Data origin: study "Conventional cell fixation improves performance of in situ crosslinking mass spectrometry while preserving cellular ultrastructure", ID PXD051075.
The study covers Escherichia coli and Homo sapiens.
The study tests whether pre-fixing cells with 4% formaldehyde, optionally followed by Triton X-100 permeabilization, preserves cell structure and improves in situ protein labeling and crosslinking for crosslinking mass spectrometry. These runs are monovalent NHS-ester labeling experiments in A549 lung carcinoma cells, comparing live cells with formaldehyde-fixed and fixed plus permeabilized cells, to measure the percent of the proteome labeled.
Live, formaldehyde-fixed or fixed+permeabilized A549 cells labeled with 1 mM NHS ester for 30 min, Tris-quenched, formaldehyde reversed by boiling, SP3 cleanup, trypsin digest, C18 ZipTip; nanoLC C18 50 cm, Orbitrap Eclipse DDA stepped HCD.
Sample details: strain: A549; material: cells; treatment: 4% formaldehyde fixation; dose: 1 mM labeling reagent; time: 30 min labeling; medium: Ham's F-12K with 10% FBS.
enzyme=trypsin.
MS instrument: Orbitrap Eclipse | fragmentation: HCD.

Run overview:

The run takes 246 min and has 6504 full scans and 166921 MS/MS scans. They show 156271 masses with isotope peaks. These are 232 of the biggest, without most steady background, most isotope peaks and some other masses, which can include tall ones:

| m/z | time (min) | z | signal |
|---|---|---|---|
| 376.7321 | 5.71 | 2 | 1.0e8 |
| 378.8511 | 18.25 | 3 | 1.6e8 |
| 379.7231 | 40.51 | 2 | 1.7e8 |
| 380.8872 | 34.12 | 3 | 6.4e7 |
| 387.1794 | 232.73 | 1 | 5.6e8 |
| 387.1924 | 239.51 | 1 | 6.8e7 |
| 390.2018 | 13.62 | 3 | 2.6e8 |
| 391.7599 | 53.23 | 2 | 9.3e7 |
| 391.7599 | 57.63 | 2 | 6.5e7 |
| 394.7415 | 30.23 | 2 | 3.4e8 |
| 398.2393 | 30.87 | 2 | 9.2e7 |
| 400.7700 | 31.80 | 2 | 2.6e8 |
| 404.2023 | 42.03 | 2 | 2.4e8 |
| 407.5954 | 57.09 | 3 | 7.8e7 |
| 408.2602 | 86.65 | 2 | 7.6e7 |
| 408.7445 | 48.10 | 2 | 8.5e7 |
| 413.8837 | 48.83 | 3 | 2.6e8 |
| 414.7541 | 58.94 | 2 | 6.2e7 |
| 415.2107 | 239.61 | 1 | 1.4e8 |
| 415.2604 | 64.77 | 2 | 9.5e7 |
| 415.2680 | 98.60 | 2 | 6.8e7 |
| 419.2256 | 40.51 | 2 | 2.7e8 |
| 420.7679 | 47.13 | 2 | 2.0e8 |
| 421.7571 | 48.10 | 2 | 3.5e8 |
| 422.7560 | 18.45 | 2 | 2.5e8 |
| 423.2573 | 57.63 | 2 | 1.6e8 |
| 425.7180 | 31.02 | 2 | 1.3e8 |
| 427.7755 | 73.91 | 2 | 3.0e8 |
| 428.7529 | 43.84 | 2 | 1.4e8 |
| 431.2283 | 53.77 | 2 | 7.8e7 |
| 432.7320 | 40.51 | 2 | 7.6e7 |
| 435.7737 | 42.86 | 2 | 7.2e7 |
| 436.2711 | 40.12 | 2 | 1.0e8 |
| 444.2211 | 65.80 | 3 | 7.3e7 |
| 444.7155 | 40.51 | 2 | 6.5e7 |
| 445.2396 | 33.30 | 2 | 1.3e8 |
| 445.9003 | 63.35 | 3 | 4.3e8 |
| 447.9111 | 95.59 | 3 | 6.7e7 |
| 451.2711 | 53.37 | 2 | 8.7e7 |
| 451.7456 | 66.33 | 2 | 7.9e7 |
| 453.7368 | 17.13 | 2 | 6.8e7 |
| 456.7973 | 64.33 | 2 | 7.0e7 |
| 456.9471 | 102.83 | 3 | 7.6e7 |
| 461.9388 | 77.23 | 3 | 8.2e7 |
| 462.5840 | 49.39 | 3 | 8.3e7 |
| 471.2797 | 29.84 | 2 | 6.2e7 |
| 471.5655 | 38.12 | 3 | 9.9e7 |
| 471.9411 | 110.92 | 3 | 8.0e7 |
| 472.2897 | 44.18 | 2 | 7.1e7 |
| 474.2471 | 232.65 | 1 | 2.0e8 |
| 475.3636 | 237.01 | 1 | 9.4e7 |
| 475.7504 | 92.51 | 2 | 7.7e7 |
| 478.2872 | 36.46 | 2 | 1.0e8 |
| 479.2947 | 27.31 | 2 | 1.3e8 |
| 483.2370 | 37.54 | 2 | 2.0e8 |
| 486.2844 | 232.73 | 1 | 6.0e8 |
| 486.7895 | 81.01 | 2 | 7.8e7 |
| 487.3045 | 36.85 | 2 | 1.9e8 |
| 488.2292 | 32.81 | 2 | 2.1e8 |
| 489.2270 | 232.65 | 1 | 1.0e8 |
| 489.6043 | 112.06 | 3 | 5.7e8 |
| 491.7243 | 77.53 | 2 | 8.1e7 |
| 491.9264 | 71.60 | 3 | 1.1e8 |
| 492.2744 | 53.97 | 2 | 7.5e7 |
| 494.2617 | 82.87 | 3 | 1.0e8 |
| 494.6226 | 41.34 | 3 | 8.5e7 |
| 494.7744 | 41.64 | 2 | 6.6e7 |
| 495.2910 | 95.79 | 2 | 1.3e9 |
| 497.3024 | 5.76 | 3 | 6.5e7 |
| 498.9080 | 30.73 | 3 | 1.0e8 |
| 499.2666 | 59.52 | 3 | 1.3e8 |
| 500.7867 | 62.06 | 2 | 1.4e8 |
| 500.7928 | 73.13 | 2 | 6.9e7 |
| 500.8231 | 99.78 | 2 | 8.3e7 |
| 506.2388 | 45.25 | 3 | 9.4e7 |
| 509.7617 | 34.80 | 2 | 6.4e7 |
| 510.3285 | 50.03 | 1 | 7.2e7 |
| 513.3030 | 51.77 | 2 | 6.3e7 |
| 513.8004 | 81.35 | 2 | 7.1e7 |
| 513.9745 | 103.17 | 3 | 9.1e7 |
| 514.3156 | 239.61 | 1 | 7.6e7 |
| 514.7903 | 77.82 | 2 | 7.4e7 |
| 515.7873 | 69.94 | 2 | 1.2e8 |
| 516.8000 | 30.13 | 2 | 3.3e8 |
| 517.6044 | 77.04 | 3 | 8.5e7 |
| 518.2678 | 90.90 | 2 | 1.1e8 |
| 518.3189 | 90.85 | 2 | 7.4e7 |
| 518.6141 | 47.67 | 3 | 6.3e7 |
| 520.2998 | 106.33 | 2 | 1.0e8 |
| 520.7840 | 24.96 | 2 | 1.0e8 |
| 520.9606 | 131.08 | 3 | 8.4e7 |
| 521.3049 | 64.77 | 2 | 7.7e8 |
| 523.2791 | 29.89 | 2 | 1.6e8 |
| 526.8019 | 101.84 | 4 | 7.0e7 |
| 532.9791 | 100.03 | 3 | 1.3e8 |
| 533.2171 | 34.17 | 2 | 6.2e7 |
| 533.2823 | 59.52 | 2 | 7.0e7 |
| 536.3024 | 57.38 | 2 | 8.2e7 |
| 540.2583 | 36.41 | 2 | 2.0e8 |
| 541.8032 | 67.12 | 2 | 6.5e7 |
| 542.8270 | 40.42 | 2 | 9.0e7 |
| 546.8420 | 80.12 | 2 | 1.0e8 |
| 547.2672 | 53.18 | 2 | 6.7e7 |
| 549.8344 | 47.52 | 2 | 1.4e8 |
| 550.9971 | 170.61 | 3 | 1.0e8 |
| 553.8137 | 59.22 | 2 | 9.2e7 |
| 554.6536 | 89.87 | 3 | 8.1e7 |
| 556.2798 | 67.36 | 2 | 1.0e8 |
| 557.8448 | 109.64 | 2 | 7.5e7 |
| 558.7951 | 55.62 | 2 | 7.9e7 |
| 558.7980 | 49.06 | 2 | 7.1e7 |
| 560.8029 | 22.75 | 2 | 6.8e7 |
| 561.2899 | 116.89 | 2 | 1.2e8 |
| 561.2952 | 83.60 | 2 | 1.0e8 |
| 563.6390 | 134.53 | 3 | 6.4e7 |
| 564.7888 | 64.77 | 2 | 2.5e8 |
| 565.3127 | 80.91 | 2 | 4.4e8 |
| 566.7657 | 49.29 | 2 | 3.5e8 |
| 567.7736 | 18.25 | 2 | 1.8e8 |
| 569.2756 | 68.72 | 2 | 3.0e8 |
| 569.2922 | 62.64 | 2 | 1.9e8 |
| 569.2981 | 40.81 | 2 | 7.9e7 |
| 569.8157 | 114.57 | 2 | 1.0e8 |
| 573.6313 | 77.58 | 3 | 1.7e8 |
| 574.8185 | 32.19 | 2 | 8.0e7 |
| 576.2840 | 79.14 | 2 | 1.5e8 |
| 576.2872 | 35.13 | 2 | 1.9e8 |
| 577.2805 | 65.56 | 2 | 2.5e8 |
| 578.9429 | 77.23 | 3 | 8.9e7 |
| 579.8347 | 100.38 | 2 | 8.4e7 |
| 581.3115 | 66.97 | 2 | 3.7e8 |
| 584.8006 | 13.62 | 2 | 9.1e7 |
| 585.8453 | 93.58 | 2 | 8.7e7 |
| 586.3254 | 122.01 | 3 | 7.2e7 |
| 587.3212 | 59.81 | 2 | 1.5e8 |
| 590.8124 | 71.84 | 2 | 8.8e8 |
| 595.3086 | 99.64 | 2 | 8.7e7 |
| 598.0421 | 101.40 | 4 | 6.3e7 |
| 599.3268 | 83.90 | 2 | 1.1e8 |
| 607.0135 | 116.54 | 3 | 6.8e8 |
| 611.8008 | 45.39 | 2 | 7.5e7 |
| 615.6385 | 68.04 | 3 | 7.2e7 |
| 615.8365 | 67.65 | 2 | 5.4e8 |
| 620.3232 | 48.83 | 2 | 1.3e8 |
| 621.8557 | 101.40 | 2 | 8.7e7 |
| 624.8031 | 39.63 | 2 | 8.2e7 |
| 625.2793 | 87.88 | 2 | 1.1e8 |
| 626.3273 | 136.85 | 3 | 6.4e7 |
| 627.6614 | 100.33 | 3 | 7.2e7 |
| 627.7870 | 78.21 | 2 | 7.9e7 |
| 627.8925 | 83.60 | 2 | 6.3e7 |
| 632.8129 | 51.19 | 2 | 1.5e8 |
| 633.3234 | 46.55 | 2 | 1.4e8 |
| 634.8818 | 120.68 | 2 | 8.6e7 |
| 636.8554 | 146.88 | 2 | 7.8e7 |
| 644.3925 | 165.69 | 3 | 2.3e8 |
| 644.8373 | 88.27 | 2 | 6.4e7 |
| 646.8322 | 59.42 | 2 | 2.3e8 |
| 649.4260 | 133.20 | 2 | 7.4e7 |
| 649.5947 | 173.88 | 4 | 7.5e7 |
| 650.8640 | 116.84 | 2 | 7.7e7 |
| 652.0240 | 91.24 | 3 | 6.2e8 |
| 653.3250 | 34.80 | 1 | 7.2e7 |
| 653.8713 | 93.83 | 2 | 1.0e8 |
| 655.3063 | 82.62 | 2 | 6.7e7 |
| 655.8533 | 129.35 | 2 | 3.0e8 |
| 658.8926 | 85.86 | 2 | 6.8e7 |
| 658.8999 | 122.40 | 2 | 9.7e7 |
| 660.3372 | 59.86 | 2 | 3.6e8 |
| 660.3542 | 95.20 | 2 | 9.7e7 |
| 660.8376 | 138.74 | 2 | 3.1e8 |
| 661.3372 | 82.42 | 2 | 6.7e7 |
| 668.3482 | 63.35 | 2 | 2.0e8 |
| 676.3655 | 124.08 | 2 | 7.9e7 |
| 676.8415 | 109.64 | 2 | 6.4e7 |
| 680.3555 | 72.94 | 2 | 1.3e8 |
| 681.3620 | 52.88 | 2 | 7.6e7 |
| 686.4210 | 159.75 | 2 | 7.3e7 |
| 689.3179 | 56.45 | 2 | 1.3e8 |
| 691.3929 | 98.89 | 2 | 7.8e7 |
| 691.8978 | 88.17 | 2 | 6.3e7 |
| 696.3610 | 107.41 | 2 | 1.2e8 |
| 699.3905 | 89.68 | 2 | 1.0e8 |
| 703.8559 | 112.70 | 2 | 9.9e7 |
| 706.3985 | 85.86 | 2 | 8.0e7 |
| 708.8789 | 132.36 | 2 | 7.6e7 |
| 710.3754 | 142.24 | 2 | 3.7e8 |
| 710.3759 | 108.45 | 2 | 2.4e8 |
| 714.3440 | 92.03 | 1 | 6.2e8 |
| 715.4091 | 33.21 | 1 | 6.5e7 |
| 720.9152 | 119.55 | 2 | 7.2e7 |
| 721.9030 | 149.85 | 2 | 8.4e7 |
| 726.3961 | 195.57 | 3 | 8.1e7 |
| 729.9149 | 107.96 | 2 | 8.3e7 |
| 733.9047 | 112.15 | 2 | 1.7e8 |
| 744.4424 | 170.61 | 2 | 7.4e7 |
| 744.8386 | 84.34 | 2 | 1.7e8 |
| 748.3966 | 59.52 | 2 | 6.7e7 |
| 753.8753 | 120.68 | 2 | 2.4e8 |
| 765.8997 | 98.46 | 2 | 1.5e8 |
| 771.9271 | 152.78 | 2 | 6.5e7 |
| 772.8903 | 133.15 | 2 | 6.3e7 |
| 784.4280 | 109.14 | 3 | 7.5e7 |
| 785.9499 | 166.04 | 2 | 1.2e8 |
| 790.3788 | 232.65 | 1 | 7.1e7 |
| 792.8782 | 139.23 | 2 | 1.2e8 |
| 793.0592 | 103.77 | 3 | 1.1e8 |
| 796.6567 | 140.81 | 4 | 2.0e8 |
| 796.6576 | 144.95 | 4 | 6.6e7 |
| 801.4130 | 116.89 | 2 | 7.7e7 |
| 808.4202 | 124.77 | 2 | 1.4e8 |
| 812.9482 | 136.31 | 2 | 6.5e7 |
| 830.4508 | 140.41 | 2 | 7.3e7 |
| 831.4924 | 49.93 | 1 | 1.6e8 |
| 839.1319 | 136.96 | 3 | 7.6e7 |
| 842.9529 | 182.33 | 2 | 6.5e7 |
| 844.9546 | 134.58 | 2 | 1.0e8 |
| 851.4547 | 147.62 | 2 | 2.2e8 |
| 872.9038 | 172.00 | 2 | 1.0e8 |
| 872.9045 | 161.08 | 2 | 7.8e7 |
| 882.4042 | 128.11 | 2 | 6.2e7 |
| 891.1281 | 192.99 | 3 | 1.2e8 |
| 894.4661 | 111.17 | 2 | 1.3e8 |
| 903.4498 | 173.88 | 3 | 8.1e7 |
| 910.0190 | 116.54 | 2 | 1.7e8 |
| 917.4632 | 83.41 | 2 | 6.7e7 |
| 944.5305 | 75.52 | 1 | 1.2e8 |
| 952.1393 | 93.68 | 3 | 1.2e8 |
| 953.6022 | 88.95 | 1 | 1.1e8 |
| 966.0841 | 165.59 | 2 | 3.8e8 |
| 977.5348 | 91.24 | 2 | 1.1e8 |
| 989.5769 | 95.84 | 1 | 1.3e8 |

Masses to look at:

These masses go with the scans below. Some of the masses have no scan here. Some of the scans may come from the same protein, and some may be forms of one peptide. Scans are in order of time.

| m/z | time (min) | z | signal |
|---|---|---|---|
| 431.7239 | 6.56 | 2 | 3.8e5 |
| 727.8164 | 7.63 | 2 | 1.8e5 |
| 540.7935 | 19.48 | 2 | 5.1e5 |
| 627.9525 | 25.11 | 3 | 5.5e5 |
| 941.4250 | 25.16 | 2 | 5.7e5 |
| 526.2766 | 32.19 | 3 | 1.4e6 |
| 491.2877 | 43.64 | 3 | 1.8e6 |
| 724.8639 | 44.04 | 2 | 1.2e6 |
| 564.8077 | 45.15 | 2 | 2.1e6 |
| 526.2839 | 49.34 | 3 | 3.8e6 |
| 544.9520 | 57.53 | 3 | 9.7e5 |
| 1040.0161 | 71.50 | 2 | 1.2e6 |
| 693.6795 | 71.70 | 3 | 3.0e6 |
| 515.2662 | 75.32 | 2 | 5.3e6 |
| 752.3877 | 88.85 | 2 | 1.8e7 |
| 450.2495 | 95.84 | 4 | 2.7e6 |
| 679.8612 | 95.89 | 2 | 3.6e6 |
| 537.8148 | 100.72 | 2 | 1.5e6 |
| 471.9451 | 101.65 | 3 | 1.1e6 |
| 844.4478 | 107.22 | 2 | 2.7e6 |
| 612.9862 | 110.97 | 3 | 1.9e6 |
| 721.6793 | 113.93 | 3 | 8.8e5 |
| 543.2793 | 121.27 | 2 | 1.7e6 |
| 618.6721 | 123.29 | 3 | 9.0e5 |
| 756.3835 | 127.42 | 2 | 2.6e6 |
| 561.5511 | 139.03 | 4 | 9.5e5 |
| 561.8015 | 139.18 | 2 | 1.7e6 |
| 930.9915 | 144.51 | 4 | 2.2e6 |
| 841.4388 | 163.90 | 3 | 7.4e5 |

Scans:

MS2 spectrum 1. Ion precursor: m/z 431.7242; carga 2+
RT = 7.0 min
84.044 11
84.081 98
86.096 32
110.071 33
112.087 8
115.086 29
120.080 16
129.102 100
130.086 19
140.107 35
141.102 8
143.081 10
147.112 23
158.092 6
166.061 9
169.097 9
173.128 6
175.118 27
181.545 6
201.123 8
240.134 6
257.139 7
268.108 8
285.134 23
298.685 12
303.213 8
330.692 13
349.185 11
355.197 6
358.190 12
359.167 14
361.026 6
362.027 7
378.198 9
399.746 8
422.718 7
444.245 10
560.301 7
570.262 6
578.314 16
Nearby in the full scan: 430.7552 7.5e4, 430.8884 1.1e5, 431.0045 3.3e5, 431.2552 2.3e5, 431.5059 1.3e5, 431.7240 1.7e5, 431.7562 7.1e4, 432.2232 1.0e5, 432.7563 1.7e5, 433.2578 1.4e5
Peptide candidates:
#1 FHTVSGSK (confidence 0.99)
Labelled peaks:
147.112: y1+
378.198: y4+
578.314: y6+
358.190: y7++
285.134: b2+
129.102: y1-H2O+
130.086: y1-NH3+
560.301: y6-H2O+
349.185: y7-H2O++
257.139: a2+
422.718: p-H2O++
84.081: imm(K-NH3)
110.071: imm(H)
120.080: imm(F)

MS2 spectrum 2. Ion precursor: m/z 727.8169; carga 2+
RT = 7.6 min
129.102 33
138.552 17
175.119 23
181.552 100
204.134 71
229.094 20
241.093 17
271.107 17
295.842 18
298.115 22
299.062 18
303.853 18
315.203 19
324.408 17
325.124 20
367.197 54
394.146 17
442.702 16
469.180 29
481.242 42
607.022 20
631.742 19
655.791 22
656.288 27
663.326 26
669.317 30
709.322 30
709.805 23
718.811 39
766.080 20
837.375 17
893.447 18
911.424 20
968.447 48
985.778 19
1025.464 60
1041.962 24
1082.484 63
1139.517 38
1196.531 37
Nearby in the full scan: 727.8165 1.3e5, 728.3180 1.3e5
Peptide candidates:
#1 GSGGGGGGGGQGSTNYGK (confidence 0.99)
Labelled peaks:
204.134: y2+
367.197: y3+
481.242: y4+
669.317: y6+
911.424: y9+
968.447: y10+
1025.464: y11+
1082.484: y12+
1139.517: y13+
1196.531: y14+
655.791: y16++
129.102: y1-H2O+
709.322: y7-NH3+
837.375: y8-NH3+
241.093: b4-H2O+
298.115: b5-H2O+
469.180: b8-H2O+
718.811: p-H2O++
229.094: int. GGGG
656.288: y16++ isotope

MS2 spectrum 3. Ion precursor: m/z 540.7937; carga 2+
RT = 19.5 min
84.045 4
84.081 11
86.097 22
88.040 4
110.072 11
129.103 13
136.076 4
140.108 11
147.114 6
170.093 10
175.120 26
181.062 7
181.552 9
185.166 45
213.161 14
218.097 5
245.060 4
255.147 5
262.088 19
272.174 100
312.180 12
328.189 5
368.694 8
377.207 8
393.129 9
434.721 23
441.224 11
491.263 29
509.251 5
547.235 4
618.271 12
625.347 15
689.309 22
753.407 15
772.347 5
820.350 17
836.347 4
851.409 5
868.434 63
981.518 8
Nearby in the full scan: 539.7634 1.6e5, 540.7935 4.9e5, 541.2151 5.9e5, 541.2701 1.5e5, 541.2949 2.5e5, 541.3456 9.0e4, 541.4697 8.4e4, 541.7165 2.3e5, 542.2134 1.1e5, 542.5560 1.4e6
Peptide candidates:
#1 VLDQK(prop)EHR (confidence 0.90)
Labelled peaks:
175.120: y1+
312.180: y2+
441.224: y3+
625.347: y4+
753.407: y5+
377.207: y5++
868.434: y6+
434.721: y6++
981.518: y7+
491.263: y7++
213.161: b2+
328.189: b3+
368.694: y5-NH3++
851.409: y6-NH3+
185.166: a2+
84.045: imm(E-H2O)
86.097: imm(L/I)
88.040: imm(D)
110.072: imm(H)

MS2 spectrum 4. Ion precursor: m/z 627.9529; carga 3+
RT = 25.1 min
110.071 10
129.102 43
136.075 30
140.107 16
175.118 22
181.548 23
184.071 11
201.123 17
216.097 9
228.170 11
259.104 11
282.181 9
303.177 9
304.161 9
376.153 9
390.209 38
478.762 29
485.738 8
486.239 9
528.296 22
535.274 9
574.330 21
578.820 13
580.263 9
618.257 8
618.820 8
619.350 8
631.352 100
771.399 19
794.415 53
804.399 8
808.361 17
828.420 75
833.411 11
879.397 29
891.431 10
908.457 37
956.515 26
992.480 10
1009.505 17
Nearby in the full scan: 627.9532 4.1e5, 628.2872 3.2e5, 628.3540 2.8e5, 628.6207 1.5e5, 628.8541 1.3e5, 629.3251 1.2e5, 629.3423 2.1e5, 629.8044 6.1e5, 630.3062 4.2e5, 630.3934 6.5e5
Peptide candidates:
#1 GSGGGGGGGGQGSTNYGK(prop)SQR (confidence 0.40)
Labelled peaks:
175.118: y1+
303.177: y2+
390.209: y3+
574.330: y4+
631.352: y5+
794.415: y6+
908.457: y7+
1009.505: y8+
259.104: b4+
891.431: y7-NH3+
992.480: y8-NH3+
184.071: b3-H2O+
216.097: int. TN
136.075: imm(Y)

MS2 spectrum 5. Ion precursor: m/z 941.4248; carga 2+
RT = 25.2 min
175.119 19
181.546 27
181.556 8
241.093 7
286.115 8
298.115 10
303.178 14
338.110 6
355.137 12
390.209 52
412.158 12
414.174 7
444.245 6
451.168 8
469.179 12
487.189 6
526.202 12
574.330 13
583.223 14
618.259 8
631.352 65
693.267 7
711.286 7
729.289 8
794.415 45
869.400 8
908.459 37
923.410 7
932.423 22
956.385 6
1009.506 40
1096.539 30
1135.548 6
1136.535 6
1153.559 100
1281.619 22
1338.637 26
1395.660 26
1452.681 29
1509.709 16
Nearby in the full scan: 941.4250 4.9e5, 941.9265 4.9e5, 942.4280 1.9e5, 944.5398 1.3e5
Compared with scan 2, this peptide measures about 427.22 Da heavier. Moved by the same mass: that scan's y2+ to 631.352 (y5+ here), y3+ to 794.415 (y6+ here), y4+ to 908.459 (y7+ here), y6+ to 1096.539 (y9+ here), y9+ to 1338.637 (y12+ here).
Peptide candidates:
#1 GSGGGGGGGGQGSTNYGK(prop)SQR (confidence 0.90)
Labelled peaks:
175.119: y1+
303.178: y2+
390.209: y3+
574.330: y4+
631.352: y5+
794.415: y6+
908.459: y7+
1009.506: y8+
1096.539: y9+
1153.559: y10+
1281.619: y11+
1338.637: y12+
1395.660: y13+
1452.681: y14+
1509.709: y15+
869.400: y19++
487.189: b8+
729.289: b11+
1135.548: y10-H2O+
1136.535: y10-NH3+
241.093: b4-H2O+
298.115: b5-H2O+
355.137: b6-H2O+
412.158: b7-H2O+
469.179: b8-H2O+
526.202: b9-H2O+
583.223: b10-H2O+
711.286: b11-H2O+
956.385: b14-H2O+
932.423: p-H2O++

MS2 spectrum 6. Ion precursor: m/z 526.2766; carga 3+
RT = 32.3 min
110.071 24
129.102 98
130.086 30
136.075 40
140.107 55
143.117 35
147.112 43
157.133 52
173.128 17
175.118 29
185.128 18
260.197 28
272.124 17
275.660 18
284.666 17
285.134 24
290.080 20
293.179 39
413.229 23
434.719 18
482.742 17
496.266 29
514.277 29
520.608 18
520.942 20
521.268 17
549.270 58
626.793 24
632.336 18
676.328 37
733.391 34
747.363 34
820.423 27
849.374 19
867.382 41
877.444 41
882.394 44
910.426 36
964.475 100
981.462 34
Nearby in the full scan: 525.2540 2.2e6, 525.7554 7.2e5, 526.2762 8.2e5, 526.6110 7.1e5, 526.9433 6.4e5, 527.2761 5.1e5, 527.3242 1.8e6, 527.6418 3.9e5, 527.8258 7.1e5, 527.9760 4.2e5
Peptide candidates:
#1 KFHTVSGSK(prop)C(cam)EIK (confidence 0.90)
Labelled peaks:
147.112: y1+
260.197: y2+
549.270: y4+
733.391: y5+
820.423: y6+
877.444: y7+
964.475: y8+
482.742: y8++
413.229: b3+
514.277: b4+
129.102: y1-H2O+
130.086: y1-NH3+
496.266: b4-H2O+
110.071: imm(H)

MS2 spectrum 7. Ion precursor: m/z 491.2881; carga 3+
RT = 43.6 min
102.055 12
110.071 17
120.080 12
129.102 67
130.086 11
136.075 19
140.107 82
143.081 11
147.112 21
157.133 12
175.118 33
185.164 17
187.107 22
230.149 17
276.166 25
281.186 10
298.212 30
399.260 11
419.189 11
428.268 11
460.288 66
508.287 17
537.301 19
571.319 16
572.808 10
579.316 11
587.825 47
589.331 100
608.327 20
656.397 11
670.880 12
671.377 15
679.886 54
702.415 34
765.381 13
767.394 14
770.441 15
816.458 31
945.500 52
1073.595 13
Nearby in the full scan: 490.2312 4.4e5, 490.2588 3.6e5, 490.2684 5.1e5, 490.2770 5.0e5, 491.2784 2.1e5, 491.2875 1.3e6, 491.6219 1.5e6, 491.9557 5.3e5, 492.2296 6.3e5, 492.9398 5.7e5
Peptide candidates:
#1 LATLNEKLTALER (confidence 0.80)
#2 LALTNEKLTALER (confidence 0.05)
Two adjacent residues could be the other way round.
Labelled peaks under the best match:
175.118: y1+
589.331: y5+
702.415: y6+
1073.595: y9+
537.301: y9++
679.886: y12++
399.260: b4+
770.441: b7+
571.319: y5-H2O+
670.880: y12-H2O++
671.377: y12-NH3++
157.133: a2+
102.055: imm(E)

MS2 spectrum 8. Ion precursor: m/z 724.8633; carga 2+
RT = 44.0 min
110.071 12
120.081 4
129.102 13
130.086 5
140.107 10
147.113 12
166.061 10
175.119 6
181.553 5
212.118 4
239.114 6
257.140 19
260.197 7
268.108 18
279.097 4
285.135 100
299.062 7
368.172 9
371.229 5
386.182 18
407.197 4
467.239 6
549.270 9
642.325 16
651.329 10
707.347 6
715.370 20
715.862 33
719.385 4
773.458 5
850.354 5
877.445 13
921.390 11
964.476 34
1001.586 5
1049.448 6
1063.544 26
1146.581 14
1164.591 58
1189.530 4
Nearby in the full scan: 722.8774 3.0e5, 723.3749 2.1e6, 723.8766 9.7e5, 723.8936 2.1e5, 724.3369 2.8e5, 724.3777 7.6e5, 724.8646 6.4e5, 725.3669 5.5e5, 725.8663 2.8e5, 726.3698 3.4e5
Against scan 6, the neutral mass is about 128.10 Da lighter. Shared peaks include that scan's y1+, y2+, y4+, y7+ and y8+. Shifted by that mass: that scan's b3+ to 285.135 (b2+ here), b4+ to 386.182 (b3+ here).
Peptide candidates:
#1 FHTVSGSK(prop)C(cam)EIK (confidence 0.80)
Labelled peaks:
147.113: y1+
260.197: y2+
549.270: y4+
877.445: y7+
964.476: y8+
1063.544: y9+
1164.591: y10+
651.329: y11++
285.135: b2+
386.182: b3+
1189.530: b10+
129.102: y1-H2O+
130.086: y1-NH3+
371.229: y3-H2O+
1146.581: y10-H2O+
642.325: y11-H2O++
368.172: b3-H2O+
467.239: b4-H2O+
257.140: a2+
715.862: p-H2O++
239.114: int. HT
110.071: imm(H)
120.081: imm(F)

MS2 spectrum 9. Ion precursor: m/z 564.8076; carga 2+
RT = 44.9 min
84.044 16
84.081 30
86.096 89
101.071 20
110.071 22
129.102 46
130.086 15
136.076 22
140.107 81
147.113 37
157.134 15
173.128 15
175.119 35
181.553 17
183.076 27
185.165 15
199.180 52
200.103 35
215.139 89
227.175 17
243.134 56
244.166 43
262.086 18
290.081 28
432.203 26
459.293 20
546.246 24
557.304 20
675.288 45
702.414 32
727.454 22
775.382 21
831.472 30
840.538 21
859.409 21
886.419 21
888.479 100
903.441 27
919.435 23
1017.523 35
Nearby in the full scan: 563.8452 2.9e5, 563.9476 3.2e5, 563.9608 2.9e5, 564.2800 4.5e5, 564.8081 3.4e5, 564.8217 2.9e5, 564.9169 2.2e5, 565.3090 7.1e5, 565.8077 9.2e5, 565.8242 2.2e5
Peptide candidates:
#1 C(cam)EIK(prop)VAQPK (confidence 0.35)
Labelled peaks:
147.113: y1+
244.166: y2+
290.081: b2+
129.102: y1-H2O+
130.086: y1-NH3+
262.086: a2+
84.044: imm(E-H2O)
84.081: imm(K-NH3)
86.096: imm(L/I)
101.071: imm(Q)

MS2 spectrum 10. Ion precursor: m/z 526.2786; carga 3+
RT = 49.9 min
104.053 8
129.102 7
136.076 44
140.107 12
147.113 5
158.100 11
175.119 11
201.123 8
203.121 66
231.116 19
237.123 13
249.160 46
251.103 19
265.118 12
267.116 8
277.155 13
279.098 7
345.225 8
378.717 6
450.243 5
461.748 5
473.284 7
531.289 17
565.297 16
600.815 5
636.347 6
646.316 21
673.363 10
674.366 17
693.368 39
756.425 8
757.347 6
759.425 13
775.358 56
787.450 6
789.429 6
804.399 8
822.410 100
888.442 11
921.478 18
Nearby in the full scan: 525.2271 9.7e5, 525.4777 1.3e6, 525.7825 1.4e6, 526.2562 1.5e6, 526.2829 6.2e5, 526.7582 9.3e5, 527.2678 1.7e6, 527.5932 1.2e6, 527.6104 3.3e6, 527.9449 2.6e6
Peptide candidates: no peptide assigned

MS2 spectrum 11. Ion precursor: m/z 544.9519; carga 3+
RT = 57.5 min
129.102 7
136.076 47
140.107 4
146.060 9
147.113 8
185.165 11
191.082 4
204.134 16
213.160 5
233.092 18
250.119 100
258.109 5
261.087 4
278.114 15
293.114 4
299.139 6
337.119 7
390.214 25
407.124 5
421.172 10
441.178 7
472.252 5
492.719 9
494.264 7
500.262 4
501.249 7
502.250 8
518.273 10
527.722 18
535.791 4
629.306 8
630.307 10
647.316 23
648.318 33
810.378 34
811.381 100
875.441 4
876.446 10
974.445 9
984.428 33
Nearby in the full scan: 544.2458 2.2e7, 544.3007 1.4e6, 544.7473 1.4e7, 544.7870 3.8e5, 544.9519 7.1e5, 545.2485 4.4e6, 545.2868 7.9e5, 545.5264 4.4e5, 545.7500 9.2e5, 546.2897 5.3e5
Peptide candidates: no confident match

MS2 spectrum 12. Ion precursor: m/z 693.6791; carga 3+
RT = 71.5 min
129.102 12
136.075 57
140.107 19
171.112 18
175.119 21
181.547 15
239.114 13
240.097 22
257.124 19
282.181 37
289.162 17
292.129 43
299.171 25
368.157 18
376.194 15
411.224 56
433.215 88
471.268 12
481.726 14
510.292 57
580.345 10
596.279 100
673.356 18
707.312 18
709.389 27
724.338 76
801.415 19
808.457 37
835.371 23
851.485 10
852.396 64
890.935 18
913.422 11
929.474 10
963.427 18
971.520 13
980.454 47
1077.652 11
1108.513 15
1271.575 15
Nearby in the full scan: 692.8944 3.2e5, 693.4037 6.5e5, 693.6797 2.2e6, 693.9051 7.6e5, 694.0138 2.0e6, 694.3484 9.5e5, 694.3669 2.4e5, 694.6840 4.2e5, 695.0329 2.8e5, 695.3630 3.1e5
Peptide candidates:
#1 VAQPK(prop)EVYQQQQYGSGGR (confidence 0.90)
Labelled peaks:
175.119: y1+
289.162: y3+
376.194: y4+
433.215: y5+
596.279: y6+
724.338: y7+
852.396: y8+
980.454: y9+
1108.513: y10+
1271.575: y11+
890.935: y15++
171.112: b2+
299.171: b3+
580.345: b5+
709.389: b6+
808.457: b7+
971.520: b8+
707.312: y7-NH3+
835.371: y8-NH3+
963.427: y9-NH3+
481.726: y9-H2O++
257.124: int. QQ
282.181: int. PK(prop)
292.129: int. YQ
411.224: int. PK(prop)E
510.292: int. PK(prop)EV
673.356: int. PK(prop)EVY
801.415: int. PK(prop)EVYQ
136.075: imm(Y)

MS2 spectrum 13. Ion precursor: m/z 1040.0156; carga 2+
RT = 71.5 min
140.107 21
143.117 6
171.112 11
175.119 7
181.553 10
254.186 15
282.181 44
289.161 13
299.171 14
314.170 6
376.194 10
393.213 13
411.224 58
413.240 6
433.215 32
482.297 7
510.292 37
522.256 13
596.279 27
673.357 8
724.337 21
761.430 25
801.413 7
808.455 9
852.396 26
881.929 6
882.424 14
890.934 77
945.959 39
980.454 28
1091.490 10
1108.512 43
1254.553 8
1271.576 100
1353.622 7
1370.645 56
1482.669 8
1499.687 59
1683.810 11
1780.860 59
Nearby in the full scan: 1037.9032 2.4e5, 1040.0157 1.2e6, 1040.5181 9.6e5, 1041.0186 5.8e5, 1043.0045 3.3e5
Same neutral mass as scan 12, at another charge and at about the same time. The peaks in common include that scan's y5+, y6+, y7+, y8+, y9+, y10+, y11+ and y15++.
Peptide candidates:
#1 VAQPK(prop)EVYQQQQYGSGGR (confidence 0.90)
Labelled peaks:
175.119: y1+
289.161: y3+
376.194: y4+
433.215: y5+
596.279: y6+
724.337: y7+
852.396: y8+
980.454: y9+
1108.512: y10+
1271.576: y11+
1370.645: y12+
1499.687: y13+
1683.810: y14+
1780.860: y15+
890.934: y15++
171.112: b2+
299.171: b3+
808.455: b7+
1091.490: y10-NH3+
1254.553: y11-NH3+
1353.622: y12-NH3+
1482.669: y13-NH3+
881.929: y15-H2O++
882.424: y15-NH3++
945.959: y16-H2O++
143.117: a2+
254.186: int. PK(prop)-CO
282.181: int. PK(prop)
314.170: int. K(prop)E
393.213: int. PK(prop)E-H2O
411.224: int. PK(prop)E
413.240: int. K(prop)EV
510.292: int. PK(prop)EV
673.357: int. PK(prop)EVY
801.413: int. PK(prop)EVYQ

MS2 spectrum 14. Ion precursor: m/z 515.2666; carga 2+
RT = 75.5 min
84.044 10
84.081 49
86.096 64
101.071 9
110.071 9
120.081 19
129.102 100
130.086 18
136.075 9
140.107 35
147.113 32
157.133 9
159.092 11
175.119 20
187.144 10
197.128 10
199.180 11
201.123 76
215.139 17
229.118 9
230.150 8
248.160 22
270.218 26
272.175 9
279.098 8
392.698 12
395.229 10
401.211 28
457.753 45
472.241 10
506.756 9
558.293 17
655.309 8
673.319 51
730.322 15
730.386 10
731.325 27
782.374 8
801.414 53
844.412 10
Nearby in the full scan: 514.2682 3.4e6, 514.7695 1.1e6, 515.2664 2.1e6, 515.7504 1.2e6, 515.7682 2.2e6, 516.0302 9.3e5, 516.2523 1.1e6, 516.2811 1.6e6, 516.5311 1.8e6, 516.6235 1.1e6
Peptide candidates:
#1 DLKDYFTK (confidence 0.99)
Labelled peaks:
147.113: y1+
248.160: y2+
395.229: y3+
558.293: y4+
673.319: y5+
801.414: y6+
401.211: y6++
457.753: y7++
229.118: b2+
472.241: b4+
782.374: b6+
129.102: y1-H2O+
130.086: y1-NH3+
230.150: y2-H2O+
655.309: y5-H2O+
392.698: y6-NH3++
201.123: a2+
506.756: p-NH3++
279.098: int. DY
84.081: imm(K-NH3)
86.096: imm(L/I)
120.081: imm(F)
136.075: imm(Y)

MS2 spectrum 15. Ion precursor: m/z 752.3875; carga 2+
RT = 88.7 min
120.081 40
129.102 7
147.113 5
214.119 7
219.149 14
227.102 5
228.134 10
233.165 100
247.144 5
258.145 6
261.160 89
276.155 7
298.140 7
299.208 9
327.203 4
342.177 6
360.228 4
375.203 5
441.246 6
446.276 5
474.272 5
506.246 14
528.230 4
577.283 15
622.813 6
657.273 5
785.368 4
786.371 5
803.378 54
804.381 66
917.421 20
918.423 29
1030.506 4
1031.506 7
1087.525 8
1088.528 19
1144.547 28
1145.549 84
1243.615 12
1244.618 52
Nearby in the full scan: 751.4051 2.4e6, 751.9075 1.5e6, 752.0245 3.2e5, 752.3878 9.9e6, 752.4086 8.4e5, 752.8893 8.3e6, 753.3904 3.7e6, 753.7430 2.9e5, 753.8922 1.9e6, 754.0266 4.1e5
Peptide candidates:
#1 IFVGGLNPEATEEK (confidence 0.99)
Labelled peaks:
147.113: y1+
276.155: y2+
506.246: y4+
577.283: y5+
803.378: y7+
917.421: y8+
1030.506: y9+
1087.525: y10+
1144.547: y11+
1243.615: y12+
261.160: b2+
360.228: b3+
474.272: b5+
129.102: y1-H2O+
258.145: y2-H2O+
785.368: y7-H2O+
233.165: a2+
446.276: a5+
214.119: int. VGG
219.149: int. FV-CO
227.102: int. PE
228.134: int. LN
247.144: int. FV
298.140: int. PEA
327.203: int. VGGL
342.177: int. GGLN
528.230: int. PEATE
657.273: int. PEATEE
120.081: imm(F)

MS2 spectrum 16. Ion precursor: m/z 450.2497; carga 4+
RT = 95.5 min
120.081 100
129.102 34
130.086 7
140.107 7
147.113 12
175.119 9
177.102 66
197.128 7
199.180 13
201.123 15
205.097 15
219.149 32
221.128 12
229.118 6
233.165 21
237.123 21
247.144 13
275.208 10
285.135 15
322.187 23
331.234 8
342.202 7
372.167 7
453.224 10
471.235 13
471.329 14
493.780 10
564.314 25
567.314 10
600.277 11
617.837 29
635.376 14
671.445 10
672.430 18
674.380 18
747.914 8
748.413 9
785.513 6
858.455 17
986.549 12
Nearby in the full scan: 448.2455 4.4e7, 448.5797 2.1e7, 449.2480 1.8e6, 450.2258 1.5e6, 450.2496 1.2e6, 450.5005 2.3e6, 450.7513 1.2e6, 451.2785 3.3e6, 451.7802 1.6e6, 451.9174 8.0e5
Peptide candidates:
#1 GFVFITFKEEEPVKK (confidence 0.99)
Labelled peaks:
147.113: y1+
275.208: y2+
471.329: y4+
858.455: y7+
986.549: y8+
493.780: y8++
567.314: y9++
617.837: y10++
674.380: y11++
747.914: y12++
205.097: b2+
564.314: b5+
129.102: y1-H2O+
130.086: y1-NH3+
177.102: a2+
197.128: int. PV
219.149: int. FV-CO
247.144: int. FV
120.081: imm(F)
748.413: y12++ isotope

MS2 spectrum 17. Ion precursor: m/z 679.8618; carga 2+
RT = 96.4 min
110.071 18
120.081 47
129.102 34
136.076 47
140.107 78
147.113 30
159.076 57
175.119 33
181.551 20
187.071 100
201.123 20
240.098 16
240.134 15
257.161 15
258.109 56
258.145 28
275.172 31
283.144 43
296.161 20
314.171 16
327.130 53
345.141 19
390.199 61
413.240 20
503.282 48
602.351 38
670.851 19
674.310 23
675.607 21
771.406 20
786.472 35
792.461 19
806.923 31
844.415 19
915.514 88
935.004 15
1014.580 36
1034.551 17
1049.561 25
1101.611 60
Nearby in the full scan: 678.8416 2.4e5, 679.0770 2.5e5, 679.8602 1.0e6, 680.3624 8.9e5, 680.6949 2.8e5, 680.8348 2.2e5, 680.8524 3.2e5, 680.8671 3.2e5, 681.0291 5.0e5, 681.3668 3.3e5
Peptide candidates:
#1 DAASVEK(prop)VLDQK (confidence 0.90)
Labelled peaks:
147.113: y1+
275.172: y2+
390.199: y3+
503.282: y4+
602.351: y5+
786.472: y6+
915.514: y7+
1014.580: y8+
1101.611: y9+
187.071: b2+
258.109: b3+
345.141: b4+
129.102: y1-H2O+
257.161: y2-H2O+
258.145: y2-NH3+
240.098: b3-H2O+
327.130: b4-H2O+
159.076: a2+
670.851: p-H2O++
296.161: int. EK(prop)-H2O
314.171: int. EK(prop)
413.240: int. VEK(prop)

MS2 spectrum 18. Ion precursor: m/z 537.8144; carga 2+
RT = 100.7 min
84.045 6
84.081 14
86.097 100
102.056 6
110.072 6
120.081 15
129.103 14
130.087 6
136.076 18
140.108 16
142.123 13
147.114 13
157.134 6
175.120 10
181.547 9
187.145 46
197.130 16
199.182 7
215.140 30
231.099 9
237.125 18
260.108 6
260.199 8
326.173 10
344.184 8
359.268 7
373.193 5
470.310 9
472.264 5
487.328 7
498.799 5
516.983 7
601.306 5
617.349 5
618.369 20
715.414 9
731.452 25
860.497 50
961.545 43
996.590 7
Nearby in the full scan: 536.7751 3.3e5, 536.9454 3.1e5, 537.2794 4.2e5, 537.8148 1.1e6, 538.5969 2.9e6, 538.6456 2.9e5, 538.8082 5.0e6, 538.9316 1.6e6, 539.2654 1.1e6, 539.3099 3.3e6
Peptide candidates:
#1 ITELMQVLK (confidence 0.99)
Labelled peaks:
147.114: y1+
260.199: y2+
359.268: y3+
487.328: y4+
618.369: y5+
731.452: y6+
860.497: y7+
961.545: y8+
215.140: b2+
344.184: b3+
129.103: y1-H2O+
130.087: y1-NH3+
197.130: b2-H2O+
326.173: b3-H2O+
187.145: a2+
231.099: int. TE
260.108: int. MQ
373.193: int. LMQ
472.264: int. LMQV
84.045: imm(E-H2O)
84.081: imm(K-NH3)
86.097: imm(L/I)
102.056: imm(E)

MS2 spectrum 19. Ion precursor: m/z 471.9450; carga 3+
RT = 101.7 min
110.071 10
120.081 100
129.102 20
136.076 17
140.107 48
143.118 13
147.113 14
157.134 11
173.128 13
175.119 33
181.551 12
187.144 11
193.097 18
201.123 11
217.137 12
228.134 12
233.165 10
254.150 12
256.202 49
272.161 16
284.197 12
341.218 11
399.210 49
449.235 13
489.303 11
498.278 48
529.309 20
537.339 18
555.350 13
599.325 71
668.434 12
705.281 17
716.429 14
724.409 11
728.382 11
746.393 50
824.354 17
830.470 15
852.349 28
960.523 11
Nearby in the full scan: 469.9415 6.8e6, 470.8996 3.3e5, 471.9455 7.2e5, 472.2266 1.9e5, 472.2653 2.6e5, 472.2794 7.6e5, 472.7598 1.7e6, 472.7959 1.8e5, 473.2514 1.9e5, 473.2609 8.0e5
Peptide candidates:
#1 K(prop)VGITLFTVSHR (confidence 0.55)
#2 (prop)-KVGITLFTVSHR (confidence 0.15)
These differ only in where the modification sits.
Labelled peaks under the best match:
175.119: y1+
399.210: y3+
498.278: y4+
599.325: y5+
746.393: y6+
960.523: y8+
284.197: b2+
341.218: b3+
555.350: b5+
668.434: b6+
728.382: y6-H2O+
537.339: b5-H2O+
157.134: a1+
256.202: a2+
173.128: int. TV-CO
201.123: int. TV
254.150: int. GIT-H2O
272.161: int. GIT
110.071: imm(H)
120.081: imm(F)

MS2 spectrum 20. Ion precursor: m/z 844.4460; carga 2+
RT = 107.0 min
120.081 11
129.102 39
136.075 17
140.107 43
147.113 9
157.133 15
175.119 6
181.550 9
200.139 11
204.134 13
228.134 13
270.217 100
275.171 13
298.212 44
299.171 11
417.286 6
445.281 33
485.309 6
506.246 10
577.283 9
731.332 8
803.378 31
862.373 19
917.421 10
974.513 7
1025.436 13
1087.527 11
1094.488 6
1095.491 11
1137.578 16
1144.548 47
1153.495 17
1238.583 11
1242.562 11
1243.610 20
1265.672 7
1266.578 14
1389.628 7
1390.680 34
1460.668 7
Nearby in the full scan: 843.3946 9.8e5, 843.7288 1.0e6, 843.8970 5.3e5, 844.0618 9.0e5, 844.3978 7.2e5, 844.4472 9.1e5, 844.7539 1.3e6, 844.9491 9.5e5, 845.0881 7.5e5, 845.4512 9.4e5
Compared with scan 15, the neutral mass is about 184.12 Da heavier. The peaks in common include scan 15's y1+, y4+, y5+, y7+, y8+, y10+, y11+ and y12+. Shifted by that mass: that scan's b2+ to 445.281 (b3+ here).
Peptide candidates:
#1 K(prop)IFVGGLNPEATEEK (confidence 0.90)
Labelled peaks:
147.113: y1+
506.246: y4+
577.283: y5+
803.378: y7+
917.421: y8+
1087.527: y10+
1144.548: y11+
1243.610: y12+
1390.680: y13+
298.212: b2+
445.281: b3+
129.102: y1-H2O+
157.133: a1+
270.217: a2+
417.286: a3+
200.139: int. LN-CO
228.134: int. LN
120.081: imm(F)

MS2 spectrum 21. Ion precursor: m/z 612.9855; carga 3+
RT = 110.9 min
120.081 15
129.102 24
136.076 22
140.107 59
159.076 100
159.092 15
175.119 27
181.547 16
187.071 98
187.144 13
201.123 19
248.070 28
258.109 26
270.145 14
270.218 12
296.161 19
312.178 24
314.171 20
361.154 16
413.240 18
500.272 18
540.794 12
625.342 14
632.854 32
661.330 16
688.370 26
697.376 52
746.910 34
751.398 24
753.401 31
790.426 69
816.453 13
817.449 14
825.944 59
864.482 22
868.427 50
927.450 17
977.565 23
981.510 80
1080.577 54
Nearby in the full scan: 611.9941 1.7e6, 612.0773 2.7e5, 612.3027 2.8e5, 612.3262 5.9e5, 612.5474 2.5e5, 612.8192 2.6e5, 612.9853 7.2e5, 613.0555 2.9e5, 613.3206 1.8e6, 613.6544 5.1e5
Against scan 17, this peptide measures about 478.23 Da heavier. The peaks in common include scan 17's b2+ and b3+. Moved by the same mass: scan 17's y1+ to 625.342 (y4+ here), y2+ to 753.401 (y5+ here), y3+ to 868.427 (y6+ here), y4+ to 981.510 (y7+ here), y5+ to 1080.577 (y8+ here).
Peptide candidates:
#1 DAASVEK(prop)VLDQK(prop)EHR (confidence 0.90)
Labelled peaks:
175.119: y1+
312.178: y2+
625.342: y4+
753.401: y5+
868.427: y6+
981.510: y7+
1080.577: y8+
540.794: y8++
632.854: y9++
697.376: y10++
746.910: y11++
790.426: y12++
825.944: y13++
187.071: b2+
258.109: b3+
688.370: y10-H2O++
159.076: a2+
296.161: int. EK(prop)-H2O
314.171: int. EK(prop)
413.240: int. VEK(prop)
500.272: int. SVEK(prop)

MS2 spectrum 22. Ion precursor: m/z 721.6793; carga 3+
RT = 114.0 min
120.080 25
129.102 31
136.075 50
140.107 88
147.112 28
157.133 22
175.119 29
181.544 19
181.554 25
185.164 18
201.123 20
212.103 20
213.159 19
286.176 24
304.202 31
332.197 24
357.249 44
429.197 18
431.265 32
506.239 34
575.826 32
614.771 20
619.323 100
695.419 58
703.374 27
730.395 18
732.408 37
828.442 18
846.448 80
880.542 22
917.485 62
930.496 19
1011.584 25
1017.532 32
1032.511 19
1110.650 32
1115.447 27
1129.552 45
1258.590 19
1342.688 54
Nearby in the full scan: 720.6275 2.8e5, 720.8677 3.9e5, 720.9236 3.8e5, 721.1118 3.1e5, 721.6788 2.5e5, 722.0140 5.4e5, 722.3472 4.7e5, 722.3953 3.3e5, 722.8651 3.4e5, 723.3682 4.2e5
Peptide candidates:
#1 EGGPNPEHNSNLANILEVCR (confidence 0.90)
Labelled peaks:
175.119: y1+
506.239: y4+
619.323: y5+
732.408: y6+
846.448: y7+
917.485: y8+
828.442: y7-H2O+
1115.447: b11-H2O+
614.771: b12-H2O++
212.103: int. GGP

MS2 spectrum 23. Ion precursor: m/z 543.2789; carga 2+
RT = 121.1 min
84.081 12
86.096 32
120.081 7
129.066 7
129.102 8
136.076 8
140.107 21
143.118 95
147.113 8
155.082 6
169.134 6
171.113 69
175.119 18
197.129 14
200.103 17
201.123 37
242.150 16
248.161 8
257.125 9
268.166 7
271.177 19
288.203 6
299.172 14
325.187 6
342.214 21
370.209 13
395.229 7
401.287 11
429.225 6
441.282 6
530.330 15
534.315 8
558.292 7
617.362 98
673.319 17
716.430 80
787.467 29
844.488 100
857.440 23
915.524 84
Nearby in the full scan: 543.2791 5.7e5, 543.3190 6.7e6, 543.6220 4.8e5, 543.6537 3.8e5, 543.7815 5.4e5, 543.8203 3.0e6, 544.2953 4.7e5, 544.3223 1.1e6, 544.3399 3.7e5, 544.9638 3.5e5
Against scan 14, this peptide measures about 56.02 Da heavier. Recurring here: scan 14's y1+, y2+, y3+, y4+ and y5+. Shifted by that mass, divided by the ion's charge: that scan's y6+ to 857.440, y6++ to 429.225.
Peptide candidates:
#1 DLK(prop)DYFTK (confidence 0.75)
Labelled peaks:
147.113: y1+
248.161: y2+
395.229: y3+
558.292: y4+
673.319: y5+
857.440: y6+
429.225: y6++
129.102: y1-H2O+
201.123: a2+
84.081: imm(K-NH3)
86.096: imm(L/I)
120.081: imm(F)
136.076: imm(Y)

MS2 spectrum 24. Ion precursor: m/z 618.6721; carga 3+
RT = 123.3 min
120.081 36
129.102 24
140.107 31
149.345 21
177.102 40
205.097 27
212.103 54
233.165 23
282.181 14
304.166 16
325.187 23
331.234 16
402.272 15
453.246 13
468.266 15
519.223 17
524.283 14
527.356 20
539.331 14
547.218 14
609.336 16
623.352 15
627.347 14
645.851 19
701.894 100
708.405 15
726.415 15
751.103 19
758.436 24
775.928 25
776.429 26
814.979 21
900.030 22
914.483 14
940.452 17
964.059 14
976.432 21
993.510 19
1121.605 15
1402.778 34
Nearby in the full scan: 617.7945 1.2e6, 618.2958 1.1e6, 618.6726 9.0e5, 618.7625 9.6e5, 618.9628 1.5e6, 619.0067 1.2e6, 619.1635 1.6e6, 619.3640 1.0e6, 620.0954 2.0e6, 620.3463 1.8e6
Peptide candidates:
#1 GFVFITFKEEEPVK(prop)K (confidence 0.35)
Labelled peaks:
331.234: y2+
527.356: y4+
914.483: y7+
645.851: y10++
775.928: y12++
205.097: b2+
304.166: b3+
129.102: y1-H2O+
177.102: a2+
120.081: imm(F)
776.429: y12++ isotope

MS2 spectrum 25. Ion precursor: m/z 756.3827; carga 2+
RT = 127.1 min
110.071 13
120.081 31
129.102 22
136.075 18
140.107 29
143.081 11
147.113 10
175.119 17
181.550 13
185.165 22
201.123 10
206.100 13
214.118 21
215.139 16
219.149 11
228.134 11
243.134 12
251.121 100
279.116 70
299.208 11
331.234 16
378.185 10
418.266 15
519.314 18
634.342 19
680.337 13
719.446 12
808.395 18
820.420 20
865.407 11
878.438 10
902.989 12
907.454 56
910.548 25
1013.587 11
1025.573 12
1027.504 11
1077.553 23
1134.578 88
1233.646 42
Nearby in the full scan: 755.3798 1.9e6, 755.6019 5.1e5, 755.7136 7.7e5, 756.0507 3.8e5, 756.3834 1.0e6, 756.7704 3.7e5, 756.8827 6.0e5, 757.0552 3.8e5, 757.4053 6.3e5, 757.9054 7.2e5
Peptide candidates:
#1 MFVGGLSWDTSK(prop)K (confidence 0.90)
Labelled peaks:
147.113: y1+
331.234: y2+
418.266: y3+
519.314: y4+
634.342: y5+
820.420: y6+
907.454: y7+
1077.553: y9+
1134.578: y10+
1233.646: y11+
279.116: b2+
378.185: b3+
129.102: y1-H2O+
251.121: a2+
201.123: int. LS
214.118: int. VGG
228.134: int. GGL
120.081: imm(F)

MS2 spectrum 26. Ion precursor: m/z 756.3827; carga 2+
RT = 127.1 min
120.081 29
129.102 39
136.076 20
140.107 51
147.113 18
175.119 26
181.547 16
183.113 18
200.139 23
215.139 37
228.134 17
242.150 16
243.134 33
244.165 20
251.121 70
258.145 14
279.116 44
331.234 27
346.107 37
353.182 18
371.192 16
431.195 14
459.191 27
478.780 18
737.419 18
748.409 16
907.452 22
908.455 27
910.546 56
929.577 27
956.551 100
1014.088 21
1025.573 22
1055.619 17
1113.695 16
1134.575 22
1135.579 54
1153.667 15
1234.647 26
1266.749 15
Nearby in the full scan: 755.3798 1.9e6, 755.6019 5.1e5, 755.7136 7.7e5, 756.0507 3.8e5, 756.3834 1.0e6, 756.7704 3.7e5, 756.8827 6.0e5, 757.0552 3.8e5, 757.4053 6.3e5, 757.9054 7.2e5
Peptide candidates:
#1 MFVGGLSWDTSK(prop)K (confidence 0.40)
Labelled peaks:
147.113: y1+
331.234: y2+
907.452: y7+
1134.575: y10+
279.116: b2+
129.102: y1-H2O+
251.121: a2+
228.134: int. GGL
258.145: int. GLS
120.081: imm(F)

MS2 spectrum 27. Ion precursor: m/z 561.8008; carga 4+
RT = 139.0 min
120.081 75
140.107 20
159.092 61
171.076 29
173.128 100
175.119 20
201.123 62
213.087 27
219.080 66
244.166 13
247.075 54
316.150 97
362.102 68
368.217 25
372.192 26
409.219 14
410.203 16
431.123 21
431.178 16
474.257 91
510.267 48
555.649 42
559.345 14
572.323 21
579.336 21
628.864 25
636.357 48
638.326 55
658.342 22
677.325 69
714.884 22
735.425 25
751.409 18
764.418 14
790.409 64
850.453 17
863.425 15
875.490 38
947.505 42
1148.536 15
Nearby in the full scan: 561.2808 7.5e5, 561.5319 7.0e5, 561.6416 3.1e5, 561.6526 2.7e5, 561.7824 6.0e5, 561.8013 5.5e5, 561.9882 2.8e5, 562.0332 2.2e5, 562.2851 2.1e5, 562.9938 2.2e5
Peptide candidates:
#1 ITELMQVLK(prop)DLNHGKYER via the M+1 peak (confidence 0.25)
#2 ITELMQVLKDLNHGK(prop)YER via the M+1 peak (confidence 0.15)
These differ only in where the modification sits.
Labelled peaks under the best match:
175.119: y1+
658.342: y10++
714.884: y11++
764.418: y12++

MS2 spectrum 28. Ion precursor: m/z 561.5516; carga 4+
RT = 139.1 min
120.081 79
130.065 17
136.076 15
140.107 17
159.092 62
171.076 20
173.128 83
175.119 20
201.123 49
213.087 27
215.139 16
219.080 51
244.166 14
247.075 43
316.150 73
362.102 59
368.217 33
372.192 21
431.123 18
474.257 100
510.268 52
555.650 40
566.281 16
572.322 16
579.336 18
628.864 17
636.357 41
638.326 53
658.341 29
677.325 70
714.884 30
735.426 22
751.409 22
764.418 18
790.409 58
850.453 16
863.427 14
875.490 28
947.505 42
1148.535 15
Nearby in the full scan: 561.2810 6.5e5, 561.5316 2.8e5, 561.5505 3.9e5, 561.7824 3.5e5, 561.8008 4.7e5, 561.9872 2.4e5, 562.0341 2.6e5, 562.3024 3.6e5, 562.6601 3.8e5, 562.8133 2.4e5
Peptide candidates:
#1 ITELMQVLK(prop)DLNHGKYER (confidence 0.40)
Labelled peaks:
175.119: y1+
566.281: y9++
658.341: y10++
714.884: y11++
764.418: y12++
215.139: b2+
136.076: imm(Y)

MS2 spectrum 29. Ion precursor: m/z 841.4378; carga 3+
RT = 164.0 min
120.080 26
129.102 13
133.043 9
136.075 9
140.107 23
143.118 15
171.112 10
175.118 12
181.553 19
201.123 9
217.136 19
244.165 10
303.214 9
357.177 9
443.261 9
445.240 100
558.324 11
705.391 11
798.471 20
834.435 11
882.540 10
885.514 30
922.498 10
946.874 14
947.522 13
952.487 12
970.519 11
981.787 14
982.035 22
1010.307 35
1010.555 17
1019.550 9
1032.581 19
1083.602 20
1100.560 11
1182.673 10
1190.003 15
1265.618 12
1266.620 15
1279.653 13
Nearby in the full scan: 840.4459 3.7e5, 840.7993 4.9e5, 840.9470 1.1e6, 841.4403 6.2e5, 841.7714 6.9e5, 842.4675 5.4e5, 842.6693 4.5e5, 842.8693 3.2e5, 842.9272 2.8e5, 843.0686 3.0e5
Peptide candidates:
#1 K(prop)KLDSLGLC(cam)SVSC(cam)ALEFIPNSK (confidence 0.30)
#2 KK(prop)LDSLGLC(cam)SVSC(cam)ALEFIPNSK (confidence 0.10)
These differ only in where the modification sits.
Labelled peaks under the best match:
445.240: y4+
558.324: y5+
705.391: y6+
834.435: y7+
947.522: y8+
1265.618: y11+
798.471: b7+
129.102: y1-H2O+
120.080: imm(F)
133.043: imm(C(cam))
1266.620: y11+ isotope

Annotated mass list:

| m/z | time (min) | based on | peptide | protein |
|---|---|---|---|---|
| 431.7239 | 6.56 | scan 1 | FHTVSGSK | HNRNPAB |
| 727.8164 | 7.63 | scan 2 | GSGGGGGGGGQGSTNYGK | a variant or close relative of HNRNPAB |
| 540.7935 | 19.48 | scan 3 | VLDQK(prop)EHR | HNRNPAB |
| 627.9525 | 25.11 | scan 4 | GSGGGGGGGGQGSTNYGK(prop)SQR (only a guess) | a variant or close relative of HNRNPAB, if the peptide is right |
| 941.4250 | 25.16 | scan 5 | GSGGGGGGGGQGSTNYGK(prop)SQR | a variant or close relative of HNRNPAB |
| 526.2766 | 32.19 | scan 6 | KFHTVSGSK(prop)C(cam)EIK | HNRNPAB |
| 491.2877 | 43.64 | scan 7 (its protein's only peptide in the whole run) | LATLNEKLTALER (uncertain) | BRK1, if the peptide is right (rests on one peptide) |
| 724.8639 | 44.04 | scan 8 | FHTVSGSK(prop)C(cam)EIK (uncertain) | HNRNPAB, if the peptide is right |
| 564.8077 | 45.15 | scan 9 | C(cam)EIK(prop)VAQPK (only a guess) | HNRNPAB (or a close relative), if the peptide is right |
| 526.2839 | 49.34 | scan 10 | no label | - |
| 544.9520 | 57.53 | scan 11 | no label | - |
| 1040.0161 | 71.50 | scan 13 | VAQPK(prop)EVYQQQQYGSGGR | HNRNPAB |
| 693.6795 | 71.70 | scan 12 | VAQPK(prop)EVYQQQQYGSGGR | HNRNPAB |
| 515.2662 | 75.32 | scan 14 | DLKDYFTK | HNRNPAB |
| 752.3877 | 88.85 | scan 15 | IFVGGLNPEATEEK | a variant or close relative of HNRNPAB |
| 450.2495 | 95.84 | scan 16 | GFVFITFKEEEPVKK | HNRNPAB |
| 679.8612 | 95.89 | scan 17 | DAASVEK(prop)VLDQK | HNRNPAB |
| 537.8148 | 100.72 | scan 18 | ITELMQVLK | ABCD3 |
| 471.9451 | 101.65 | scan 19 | K(prop)VGITLFTVSHR (uncertain) | ABCD3, if the peptide is right |
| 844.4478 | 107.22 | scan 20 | K(prop)IFVGGLNPEATEEK | a variant or close relative of HNRNPAB |
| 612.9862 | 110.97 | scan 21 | DAASVEK(prop)VLDQK(prop)EHR | HNRNPAB |
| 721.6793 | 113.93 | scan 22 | EGGPNPEHNSNLANILEVCR | TACO1 |
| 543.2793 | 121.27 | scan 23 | DLK(prop)DYFTK (uncertain) | HNRNPAB, if the peptide is right |
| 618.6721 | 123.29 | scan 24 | GFVFITFKEEEPVK(prop)K (only a guess) | HNRNPAB, if the peptide is right |
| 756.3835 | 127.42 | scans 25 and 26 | MFVGGLSWDTSK(prop)K | HNRNPAB |
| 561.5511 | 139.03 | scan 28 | ITELMQVLK(prop)DLNHGKYER (only a guess) | ABCD3, if the peptide is right |
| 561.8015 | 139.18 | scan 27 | ITELMQVLK(prop)DLNHGKYER via the M+1 peak (only a guess) | ABCD3, if the peptide is right |
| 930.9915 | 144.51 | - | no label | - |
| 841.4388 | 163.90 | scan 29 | K(prop)KLDSLGLC(cam)SVSC(cam)ALEFIPNSK (only a guess) | TACO1, if the peptide is right |

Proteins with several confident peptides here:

- Scans 1, 2, 3, 5, 6, 12, 13, 14, 15, 16, 17, 20, 21 and 25: 13 peptides of Heterogeneous nuclear ribonucleoprotein A/B (HNRNPAB, Q99729) or of its close relatives. Scans 4, 8, 9, 23, 24 and 26 may belong here too.